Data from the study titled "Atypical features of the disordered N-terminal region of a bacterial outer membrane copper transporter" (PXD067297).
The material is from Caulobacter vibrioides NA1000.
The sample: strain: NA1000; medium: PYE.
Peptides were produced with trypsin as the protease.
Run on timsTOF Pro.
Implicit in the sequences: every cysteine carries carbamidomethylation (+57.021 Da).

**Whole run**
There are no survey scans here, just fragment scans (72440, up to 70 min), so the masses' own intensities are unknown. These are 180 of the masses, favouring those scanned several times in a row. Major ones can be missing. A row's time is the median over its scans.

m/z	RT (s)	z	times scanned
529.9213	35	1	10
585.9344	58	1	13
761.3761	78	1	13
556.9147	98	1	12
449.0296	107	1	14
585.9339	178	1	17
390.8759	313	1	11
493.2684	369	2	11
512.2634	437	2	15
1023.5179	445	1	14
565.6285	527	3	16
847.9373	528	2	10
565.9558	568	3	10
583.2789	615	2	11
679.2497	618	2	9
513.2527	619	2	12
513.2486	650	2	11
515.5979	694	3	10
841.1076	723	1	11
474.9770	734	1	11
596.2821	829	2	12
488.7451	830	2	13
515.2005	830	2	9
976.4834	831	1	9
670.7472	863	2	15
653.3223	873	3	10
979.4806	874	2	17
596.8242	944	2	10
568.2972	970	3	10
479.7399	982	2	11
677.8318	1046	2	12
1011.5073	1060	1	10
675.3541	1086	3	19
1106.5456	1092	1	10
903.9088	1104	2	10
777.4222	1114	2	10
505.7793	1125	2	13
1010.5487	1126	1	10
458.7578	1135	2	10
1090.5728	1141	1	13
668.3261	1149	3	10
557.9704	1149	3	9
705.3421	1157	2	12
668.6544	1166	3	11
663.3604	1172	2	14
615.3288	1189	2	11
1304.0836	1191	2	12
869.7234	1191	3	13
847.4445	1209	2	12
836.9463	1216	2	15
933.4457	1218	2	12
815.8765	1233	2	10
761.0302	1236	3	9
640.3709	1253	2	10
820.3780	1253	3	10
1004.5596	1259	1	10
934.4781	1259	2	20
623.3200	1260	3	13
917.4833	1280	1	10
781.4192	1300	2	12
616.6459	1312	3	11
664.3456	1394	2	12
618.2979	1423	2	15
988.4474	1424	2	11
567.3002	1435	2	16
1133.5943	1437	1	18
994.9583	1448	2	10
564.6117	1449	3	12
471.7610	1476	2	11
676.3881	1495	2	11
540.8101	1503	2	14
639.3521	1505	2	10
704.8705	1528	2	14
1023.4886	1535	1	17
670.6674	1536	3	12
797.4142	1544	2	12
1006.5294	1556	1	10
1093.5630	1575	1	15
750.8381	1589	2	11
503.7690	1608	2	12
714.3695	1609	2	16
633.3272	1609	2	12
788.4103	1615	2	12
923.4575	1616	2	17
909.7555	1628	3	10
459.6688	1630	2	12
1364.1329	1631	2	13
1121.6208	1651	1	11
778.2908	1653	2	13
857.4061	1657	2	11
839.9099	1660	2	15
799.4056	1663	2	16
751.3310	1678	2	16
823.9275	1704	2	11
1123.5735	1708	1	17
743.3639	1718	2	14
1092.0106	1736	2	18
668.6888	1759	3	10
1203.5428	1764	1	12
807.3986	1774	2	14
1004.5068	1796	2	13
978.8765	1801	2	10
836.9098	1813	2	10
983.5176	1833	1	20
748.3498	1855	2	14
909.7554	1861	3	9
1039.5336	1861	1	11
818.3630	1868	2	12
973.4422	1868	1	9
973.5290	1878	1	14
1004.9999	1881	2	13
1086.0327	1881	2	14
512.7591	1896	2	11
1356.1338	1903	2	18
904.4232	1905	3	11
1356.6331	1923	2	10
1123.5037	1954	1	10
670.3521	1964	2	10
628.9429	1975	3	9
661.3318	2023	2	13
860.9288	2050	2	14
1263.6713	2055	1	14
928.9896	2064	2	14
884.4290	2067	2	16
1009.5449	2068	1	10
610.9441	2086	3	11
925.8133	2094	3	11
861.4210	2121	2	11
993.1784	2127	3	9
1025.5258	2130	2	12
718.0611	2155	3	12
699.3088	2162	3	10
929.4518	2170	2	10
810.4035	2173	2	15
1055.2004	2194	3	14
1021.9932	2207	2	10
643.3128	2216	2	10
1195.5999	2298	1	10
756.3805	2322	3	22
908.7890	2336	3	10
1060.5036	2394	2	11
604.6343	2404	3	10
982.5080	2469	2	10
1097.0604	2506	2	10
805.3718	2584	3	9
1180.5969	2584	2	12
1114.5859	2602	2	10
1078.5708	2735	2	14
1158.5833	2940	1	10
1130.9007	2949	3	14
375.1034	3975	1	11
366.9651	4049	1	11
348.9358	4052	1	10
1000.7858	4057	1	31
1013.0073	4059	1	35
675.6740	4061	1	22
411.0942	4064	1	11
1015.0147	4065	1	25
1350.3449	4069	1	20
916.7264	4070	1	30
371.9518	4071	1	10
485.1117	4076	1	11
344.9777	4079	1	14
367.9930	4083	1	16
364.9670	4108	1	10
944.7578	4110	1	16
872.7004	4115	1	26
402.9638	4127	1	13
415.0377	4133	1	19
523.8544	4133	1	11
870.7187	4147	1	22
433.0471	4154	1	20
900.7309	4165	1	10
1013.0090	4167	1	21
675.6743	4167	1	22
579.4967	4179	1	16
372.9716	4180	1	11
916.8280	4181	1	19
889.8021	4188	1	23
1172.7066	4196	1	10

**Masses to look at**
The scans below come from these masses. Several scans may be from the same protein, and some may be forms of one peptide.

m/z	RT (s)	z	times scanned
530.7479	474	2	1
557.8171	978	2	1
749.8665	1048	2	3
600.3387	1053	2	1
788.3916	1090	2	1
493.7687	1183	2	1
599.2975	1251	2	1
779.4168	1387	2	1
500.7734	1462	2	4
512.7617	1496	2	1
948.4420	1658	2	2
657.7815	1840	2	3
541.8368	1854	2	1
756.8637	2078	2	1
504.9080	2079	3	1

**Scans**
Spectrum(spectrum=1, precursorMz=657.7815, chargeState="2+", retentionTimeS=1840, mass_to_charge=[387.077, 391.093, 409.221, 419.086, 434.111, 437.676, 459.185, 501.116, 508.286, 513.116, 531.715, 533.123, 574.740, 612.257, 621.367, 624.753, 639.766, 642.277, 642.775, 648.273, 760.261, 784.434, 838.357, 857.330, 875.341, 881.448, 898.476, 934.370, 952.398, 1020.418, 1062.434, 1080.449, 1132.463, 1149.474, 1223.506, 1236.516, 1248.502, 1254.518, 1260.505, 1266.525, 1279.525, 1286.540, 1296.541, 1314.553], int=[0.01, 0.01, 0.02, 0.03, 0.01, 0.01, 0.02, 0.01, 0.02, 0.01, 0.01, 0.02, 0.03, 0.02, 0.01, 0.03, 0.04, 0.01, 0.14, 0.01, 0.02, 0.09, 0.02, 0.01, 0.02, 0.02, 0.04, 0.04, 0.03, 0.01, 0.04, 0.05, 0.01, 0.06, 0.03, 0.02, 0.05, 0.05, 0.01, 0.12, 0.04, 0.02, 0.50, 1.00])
Call: no confident match

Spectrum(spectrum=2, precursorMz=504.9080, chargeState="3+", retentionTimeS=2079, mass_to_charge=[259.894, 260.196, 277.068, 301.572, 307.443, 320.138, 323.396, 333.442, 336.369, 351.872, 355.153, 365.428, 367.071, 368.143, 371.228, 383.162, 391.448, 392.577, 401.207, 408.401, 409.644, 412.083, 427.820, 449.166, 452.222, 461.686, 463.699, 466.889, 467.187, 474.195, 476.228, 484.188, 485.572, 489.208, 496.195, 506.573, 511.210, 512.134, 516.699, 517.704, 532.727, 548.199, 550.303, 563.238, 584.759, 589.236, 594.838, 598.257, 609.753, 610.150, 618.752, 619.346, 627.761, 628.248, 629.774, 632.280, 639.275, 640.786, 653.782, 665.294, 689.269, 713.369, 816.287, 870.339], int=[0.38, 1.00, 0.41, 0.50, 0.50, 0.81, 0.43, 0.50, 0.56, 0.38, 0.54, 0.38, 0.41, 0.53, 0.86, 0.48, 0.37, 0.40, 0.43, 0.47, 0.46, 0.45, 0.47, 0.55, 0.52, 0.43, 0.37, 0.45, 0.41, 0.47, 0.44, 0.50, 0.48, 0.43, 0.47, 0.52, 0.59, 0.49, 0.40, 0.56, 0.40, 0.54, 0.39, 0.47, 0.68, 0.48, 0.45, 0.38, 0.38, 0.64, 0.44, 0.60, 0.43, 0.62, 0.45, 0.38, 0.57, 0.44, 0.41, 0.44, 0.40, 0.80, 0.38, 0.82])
Call: VDHDGYIYFIDR
Confidence: probable
Other contenders: nothing close
Peak labels: 550.303 (y4); 713.369 (y5); 467.187 (b4)

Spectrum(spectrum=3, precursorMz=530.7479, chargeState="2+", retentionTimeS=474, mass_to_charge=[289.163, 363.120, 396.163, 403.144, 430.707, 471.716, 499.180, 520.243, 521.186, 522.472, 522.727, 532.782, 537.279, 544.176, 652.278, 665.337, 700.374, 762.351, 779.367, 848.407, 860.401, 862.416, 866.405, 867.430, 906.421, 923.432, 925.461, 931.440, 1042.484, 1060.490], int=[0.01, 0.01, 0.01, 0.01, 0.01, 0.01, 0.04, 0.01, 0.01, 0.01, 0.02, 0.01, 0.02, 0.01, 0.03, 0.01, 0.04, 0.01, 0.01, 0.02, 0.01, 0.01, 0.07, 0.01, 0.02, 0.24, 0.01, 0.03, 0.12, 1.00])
Call: HGSNQQFSR
Confidence: confident
Other contenders: nothing close
Peak labels: 537.279 (y4); 665.337 (y5); 866.405 (y7); 923.432 (y8); 396.163 (b4); 652.278 (b6); 762.351 (y6-NH3); 848.407 (y7-H2O); 1060.490 (prec)

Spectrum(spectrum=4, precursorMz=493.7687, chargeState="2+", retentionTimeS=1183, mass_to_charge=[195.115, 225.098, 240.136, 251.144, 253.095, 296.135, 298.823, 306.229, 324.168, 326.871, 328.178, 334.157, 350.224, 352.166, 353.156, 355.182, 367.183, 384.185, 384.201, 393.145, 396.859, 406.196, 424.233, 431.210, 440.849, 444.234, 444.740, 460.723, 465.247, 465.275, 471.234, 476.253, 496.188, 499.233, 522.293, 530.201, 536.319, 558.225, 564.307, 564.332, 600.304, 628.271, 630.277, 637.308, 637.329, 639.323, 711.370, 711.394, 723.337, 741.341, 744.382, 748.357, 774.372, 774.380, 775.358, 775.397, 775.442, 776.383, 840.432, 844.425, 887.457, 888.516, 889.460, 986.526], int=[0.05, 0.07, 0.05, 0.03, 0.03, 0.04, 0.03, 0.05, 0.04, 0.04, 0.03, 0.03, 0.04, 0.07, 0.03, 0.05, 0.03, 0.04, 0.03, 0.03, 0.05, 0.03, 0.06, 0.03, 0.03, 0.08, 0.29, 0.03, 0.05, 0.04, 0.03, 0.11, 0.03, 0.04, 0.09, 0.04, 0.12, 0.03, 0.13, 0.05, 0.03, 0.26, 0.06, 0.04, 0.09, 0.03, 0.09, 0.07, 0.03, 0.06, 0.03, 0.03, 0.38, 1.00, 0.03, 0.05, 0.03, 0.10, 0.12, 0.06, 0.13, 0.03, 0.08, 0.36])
Call: VLHDVFEK
Confidence: confident
Other contenders: nothing close
Peak labels: 522.293 (y4); 637.329 (y5); 774.380 (y6); 887.457 (y7); 444.234 (y7²⁺); 350.224 (b3); 465.247 (b4); 564.307 (b5); 711.394 (b6); 840.432 (b7); 406.196 (y3-NH3); 536.319 (a5); 499.233 (HDVF internal)

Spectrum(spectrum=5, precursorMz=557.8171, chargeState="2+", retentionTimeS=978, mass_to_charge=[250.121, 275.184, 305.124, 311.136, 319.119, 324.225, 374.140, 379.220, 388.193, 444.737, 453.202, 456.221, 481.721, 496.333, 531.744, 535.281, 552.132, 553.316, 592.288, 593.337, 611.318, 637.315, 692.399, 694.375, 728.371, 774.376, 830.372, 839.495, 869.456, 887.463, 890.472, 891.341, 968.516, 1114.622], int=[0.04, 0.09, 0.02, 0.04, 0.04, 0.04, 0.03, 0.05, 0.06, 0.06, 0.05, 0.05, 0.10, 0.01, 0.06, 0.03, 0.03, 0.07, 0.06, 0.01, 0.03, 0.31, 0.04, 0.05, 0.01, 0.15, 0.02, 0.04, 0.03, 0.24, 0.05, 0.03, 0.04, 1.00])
Against scan 4, this peptide measures about 128.10 Da heavier. Recurring here: scan 4's y5, y6 and y7. Moved by the same mass: scan 4's b4 to 593.337 (b5 here), b5 to 692.399 (b6 here), b7 to 968.516 (b8 here).
Call: KVLHDVFEK
Confidence: confident
Other contenders: nothing close
Peak labels: 637.315 (y5); 774.376 (y6); 887.463 (y7); 593.337 (b5); 692.399 (b6); 968.516 (b8); 869.456 (y7-H2O); 324.225 (b3-NH3); 1114.622 (prec)

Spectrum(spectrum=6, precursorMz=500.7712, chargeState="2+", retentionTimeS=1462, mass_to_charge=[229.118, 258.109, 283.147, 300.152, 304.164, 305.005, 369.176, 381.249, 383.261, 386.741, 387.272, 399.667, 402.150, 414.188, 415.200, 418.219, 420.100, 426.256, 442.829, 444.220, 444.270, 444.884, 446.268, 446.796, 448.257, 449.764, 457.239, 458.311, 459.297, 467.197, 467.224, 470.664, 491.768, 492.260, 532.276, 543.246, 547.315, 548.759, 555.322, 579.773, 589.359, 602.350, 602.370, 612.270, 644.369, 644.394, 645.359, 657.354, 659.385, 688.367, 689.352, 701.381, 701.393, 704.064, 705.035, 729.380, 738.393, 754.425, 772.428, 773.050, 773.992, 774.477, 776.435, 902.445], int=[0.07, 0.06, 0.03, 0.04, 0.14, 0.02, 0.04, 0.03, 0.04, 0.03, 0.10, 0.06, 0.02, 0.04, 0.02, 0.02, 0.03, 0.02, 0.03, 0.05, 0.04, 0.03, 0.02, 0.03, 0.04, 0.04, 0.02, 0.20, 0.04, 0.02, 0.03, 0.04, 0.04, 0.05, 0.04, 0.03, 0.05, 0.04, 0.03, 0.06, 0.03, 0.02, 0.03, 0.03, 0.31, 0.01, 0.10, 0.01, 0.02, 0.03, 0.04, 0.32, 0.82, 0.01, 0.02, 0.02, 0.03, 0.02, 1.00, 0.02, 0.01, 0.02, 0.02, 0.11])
Call: DLAGGEAVIR
Confidence: confident
Other contenders: nothing close
Peak labels: 387.272 (y3); 458.311 (y4); 644.369 (y6); 701.393 (y7); 772.428 (y8); 229.118 (b2); 300.152 (b3); 543.246 (b6); 754.425 (y8-H2O); 491.768 (prec-H2O²⁺); 492.260 (prec-NH3²⁺); 258.109 (GEA internal)

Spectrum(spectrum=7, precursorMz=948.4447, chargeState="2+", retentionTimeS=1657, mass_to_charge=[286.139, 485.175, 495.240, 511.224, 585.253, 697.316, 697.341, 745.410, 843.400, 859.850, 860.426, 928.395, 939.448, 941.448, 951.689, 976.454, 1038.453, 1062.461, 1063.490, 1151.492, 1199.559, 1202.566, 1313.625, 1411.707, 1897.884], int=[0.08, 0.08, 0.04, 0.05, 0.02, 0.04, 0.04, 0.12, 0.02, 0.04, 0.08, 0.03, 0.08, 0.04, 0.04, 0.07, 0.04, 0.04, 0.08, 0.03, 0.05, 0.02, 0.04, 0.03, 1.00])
Call: unassigned

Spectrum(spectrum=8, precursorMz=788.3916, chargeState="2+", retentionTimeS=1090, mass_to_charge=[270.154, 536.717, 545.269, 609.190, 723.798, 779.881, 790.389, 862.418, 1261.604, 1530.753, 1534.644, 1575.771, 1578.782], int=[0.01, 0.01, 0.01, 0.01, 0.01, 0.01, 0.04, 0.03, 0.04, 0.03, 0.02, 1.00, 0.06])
Call: WKGENVATSEVAER
Confidence: possible
Other contenders: nothing close
Peak labels: 862.418 (y8); 1261.604 (y12); 779.881 (prec-NH3²⁺); 1575.771 (prec)

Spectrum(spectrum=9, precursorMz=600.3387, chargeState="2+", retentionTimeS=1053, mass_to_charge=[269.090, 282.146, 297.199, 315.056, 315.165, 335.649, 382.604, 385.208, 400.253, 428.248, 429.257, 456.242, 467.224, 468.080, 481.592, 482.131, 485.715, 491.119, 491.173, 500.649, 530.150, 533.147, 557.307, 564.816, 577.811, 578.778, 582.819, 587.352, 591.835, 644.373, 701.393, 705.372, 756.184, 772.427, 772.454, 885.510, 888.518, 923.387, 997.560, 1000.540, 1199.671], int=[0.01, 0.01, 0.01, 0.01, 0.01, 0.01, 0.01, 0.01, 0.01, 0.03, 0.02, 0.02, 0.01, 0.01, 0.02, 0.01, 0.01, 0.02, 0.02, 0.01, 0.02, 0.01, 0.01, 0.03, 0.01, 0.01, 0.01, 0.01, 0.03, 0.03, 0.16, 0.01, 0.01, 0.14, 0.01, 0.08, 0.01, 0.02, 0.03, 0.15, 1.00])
Relative to scan 6, the neutral mass is about 199.13 Da heavier. The peaks in common include scan 6's y6, y7 and y8. Shifted by that mass: scan 6's b2 to 428.248 (b4 here).
Call: AKDLAGGEAVIR
Confidence: confident
Other contenders: nothing close
Peak labels: 587.352 (y5); 644.373 (y6); 701.393 (y7); 772.427 (y8); 885.510 (y9); 1000.540 (y10); 564.816 (y11²⁺); 315.165 (b3); 428.248 (b4); 400.253 (a4); 591.835 (prec-NH3²⁺); 1199.671 (prec)

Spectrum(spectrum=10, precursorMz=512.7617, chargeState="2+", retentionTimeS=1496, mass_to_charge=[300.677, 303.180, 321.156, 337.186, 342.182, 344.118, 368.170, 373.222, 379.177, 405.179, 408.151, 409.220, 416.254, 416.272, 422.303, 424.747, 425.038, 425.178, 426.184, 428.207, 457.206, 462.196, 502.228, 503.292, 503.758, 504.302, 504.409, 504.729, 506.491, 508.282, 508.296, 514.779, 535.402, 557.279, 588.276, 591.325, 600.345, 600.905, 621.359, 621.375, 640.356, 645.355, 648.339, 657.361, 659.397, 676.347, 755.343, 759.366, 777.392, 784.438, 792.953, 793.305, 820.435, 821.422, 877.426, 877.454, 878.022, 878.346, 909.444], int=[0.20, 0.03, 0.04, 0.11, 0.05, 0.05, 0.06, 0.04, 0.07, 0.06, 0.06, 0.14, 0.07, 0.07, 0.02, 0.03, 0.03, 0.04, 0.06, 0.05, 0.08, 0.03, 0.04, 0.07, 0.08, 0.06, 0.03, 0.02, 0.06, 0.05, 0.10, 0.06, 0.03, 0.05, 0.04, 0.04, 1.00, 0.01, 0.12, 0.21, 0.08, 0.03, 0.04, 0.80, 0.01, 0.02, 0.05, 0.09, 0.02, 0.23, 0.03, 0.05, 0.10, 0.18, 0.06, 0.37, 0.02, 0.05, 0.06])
Call: FGYGPSIGAR
Confidence: confident
Other contenders: nothing close
Peak labels: 303.180 (y3); 416.254 (y4); 503.292 (y5); 600.345 (y6); 300.677 (y6²⁺); 657.361 (y7); 820.435 (y8); 877.454 (y9); 425.178 (b4); 503.758 (prec-H2O²⁺); 405.179 (YGPS internal)

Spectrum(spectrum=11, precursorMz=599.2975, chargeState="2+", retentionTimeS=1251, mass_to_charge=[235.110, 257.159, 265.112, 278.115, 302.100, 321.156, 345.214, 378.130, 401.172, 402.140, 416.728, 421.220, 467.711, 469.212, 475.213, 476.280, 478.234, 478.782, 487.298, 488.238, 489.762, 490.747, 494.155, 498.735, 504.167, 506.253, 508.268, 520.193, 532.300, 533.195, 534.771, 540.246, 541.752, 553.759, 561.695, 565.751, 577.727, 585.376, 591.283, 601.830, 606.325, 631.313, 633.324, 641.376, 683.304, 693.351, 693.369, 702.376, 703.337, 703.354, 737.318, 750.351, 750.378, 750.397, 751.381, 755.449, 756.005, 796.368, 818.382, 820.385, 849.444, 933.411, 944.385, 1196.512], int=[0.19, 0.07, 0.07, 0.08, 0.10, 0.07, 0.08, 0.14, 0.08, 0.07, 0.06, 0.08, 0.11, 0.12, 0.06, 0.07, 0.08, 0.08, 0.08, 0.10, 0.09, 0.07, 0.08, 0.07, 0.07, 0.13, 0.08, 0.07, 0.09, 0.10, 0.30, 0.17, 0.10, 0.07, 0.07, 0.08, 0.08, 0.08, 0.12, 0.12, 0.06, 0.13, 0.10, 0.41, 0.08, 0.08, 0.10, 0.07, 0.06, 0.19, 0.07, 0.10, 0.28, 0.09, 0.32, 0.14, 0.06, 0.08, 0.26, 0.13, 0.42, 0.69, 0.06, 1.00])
Call: YGGAVGSTFNPK
Confidence: probable
Other contenders: nothing close
Peak labels: 606.325 (y5); 693.351 (y6); 750.378 (y7); 849.444 (y8); 278.115 (b3)

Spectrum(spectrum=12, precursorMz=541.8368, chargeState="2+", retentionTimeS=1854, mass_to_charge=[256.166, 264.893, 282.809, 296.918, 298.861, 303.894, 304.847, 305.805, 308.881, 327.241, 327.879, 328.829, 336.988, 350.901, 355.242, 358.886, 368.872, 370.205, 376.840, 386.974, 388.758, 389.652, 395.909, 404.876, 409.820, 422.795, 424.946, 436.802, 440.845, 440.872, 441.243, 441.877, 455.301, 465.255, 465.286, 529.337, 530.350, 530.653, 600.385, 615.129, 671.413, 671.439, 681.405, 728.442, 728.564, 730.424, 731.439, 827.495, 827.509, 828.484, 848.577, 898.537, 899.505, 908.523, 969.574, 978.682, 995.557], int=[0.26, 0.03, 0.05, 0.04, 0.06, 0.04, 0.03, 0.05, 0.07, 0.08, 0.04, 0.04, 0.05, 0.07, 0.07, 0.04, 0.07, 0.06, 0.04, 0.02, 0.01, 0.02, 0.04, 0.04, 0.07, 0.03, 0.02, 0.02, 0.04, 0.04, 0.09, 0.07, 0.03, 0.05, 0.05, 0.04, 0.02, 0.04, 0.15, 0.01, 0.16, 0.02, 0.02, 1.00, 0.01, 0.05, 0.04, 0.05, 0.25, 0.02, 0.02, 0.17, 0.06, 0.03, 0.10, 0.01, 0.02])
Call: IAAVGAAAAIVR
Confidence: confident
Other contenders: nothing close
Peak labels: 529.337 (y5); 600.385 (y6); 671.413 (y7); 728.442 (y8); 827.509 (y9); 898.537 (y10); 969.574 (y11); 256.166 (b3); 465.286 (b6-H2O)

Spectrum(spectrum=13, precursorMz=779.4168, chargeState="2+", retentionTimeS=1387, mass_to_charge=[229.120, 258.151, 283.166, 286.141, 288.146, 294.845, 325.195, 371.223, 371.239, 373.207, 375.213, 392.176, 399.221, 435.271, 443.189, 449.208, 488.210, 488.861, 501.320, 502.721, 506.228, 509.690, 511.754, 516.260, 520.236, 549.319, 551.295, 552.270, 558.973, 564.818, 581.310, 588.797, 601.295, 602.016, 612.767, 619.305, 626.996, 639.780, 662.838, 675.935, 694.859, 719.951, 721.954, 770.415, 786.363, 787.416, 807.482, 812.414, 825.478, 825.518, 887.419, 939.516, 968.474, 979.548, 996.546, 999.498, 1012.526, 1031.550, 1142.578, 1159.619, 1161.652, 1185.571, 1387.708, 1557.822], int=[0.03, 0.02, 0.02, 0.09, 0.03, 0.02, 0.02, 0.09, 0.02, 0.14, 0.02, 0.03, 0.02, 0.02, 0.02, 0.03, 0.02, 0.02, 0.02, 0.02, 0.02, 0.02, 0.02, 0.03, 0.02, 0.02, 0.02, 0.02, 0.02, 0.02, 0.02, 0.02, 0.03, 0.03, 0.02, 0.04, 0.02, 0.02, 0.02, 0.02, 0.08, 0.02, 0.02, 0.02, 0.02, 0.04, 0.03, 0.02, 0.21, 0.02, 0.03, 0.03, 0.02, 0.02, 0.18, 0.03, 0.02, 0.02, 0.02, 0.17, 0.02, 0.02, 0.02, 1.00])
Call: AVDIYGNPNLKPEK
Confidence: confident
Other contenders: nothing close
Peak labels: 373.207 (y3); 825.478 (y7); 939.516 (y8); 996.546 (y9); 1159.619 (y10); 1387.708 (y12); 286.141 (b3); 399.221 (b4); 619.305 (b6); 807.482 (y7-H2O); 1142.578 (y10-NH3); 601.295 (b6-H2O); 770.415 (prec-H2O²⁺); 1557.822 (prec); 392.176 (DIY internal)

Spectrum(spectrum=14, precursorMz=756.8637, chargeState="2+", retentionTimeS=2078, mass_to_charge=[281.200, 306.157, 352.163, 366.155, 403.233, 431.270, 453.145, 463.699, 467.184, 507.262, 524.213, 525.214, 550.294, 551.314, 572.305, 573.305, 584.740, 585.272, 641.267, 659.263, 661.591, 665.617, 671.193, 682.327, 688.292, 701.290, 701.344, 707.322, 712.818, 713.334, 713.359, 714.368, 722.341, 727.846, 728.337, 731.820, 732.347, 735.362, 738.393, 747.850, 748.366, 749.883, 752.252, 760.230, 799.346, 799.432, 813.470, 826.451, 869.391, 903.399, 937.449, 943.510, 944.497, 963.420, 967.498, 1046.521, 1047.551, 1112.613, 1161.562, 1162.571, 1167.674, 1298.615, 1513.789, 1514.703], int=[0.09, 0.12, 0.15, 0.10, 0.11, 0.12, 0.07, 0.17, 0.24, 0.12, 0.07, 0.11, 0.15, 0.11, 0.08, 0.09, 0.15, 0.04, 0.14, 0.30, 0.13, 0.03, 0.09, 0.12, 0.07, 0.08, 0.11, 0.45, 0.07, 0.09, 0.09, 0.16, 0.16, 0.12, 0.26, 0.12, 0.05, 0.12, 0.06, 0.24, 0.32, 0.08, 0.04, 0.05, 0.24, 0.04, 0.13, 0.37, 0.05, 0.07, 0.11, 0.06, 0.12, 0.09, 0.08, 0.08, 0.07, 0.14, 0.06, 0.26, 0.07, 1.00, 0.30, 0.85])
Same neutral mass as scan 2, at another charge and at about the same time. The peaks in common include that scan's b4, y4 and y5.
Call: VDHDGYIYFIDR
Confidence: probable
Other contenders: nothing close
Peak labels: 403.233 (y3); 550.294 (y4); 713.359 (y5); 826.451 (y6); 1046.521 (y8); 1161.562 (y9); 1298.615 (y10); 707.322 (y11²⁺); 352.163 (b3); 467.184 (b4); 524.213 (b5); 963.420 (b8); 747.850 (prec-H2O²⁺)

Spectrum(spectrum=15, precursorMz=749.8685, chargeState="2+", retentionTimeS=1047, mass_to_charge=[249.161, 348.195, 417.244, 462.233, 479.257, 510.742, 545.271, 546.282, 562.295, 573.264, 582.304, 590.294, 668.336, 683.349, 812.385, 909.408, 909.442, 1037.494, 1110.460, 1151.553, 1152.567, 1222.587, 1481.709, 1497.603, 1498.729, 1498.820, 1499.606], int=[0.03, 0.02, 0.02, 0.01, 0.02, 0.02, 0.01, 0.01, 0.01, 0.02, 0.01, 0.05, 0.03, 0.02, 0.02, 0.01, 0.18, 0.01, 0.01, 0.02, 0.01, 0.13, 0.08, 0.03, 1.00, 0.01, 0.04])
Call: YLANQPEHELER
Confidence: confident
Other contenders: nothing close
Peak labels: 417.244 (y3); 546.282 (y4); 683.349 (y5); 812.385 (y6); 909.442 (y7); 1037.494 (y8); 1151.553 (y9); 1222.587 (y10); 668.336 (y11²⁺); 348.195 (b3); 462.233 (b4); 590.294 (b5); 510.742 (y8-NH3²⁺); 573.264 (b5-NH3); 249.161 (a2); 562.295 (a5); 1498.729 (prec)

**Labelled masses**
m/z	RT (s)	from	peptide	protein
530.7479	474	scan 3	HGSNQQFSR	YjgP/YjgQ family membrane permease (A0A0H3C867)
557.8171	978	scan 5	KVLHDVFEK	Very-long-chain acyl-CoA synthetase (A0A0H3CAI6)
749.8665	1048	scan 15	YLANQPEHELER	Very-long-chain acyl-CoA synthetase (A0A0H3CAI6)
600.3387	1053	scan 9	AKDLAGGEAVIR	srp
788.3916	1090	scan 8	WKGENVATSEVAER (uncertain)	Very-long-chain acyl-CoA synthetase (A0A0H3CAI6), if the peptide is right
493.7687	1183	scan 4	VLHDVFEK	Very-long-chain acyl-CoA synthetase (A0A0H3CAI6)
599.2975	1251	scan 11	YGGAVGSTFNPK	TonB-dependent outer membrane receptor (A0A0H3CEI9)
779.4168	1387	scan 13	AVDIYGNPNLKPEK	TonB-dependent outer membrane receptor (A0A0H3CEI9)
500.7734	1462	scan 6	DLAGGEAVIR	srp
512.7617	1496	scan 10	FGYGPSIGAR	TonB-dependent outer membrane receptor (A0A0H3CEI9)
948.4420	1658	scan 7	unassigned	-
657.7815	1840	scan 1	unassigned	-
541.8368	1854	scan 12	IAAVGAAAAIVR	YjgP/YjgQ family membrane permease (A0A0H3C867)
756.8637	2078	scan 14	VDHDGYIYFIDR	Very-long-chain acyl-CoA synthetase (A0A0H3CAI6)
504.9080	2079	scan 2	VDHDGYIYFIDR	Very-long-chain acyl-CoA synthetase (A0A0H3CAI6)

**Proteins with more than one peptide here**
- Scans 2, 4, 5, 14 and 15: 4 peptides of Very-long-chain acyl-CoA synthetase (CCNA_02384, A0A0H3CAI6). These scans cover residues 296-307, 427-435 and 448-459 of its 596 residues. Scan 8 may belong here too.
- Scans 3 and 12: 2 peptides of YjgP/YjgQ family membrane permease (CCNA_01762, A0A0H3C867). These scans cover residues 207-215 and 309-320 of its 379 residues.
- Scans 6 and 9: 2 peptides of Signal recognition particle protein (srp, A0A0H3CCF4). These scans cover residues 55-66 of its 508 residues.
- Scans 10, 11 and 13: 3 peptides of TonB-dependent outer membrane receptor (CCNA_03298, A0A0H3CEI9). These scans cover residues 541-550, 782-793 and 839-852 of its 1125 residues.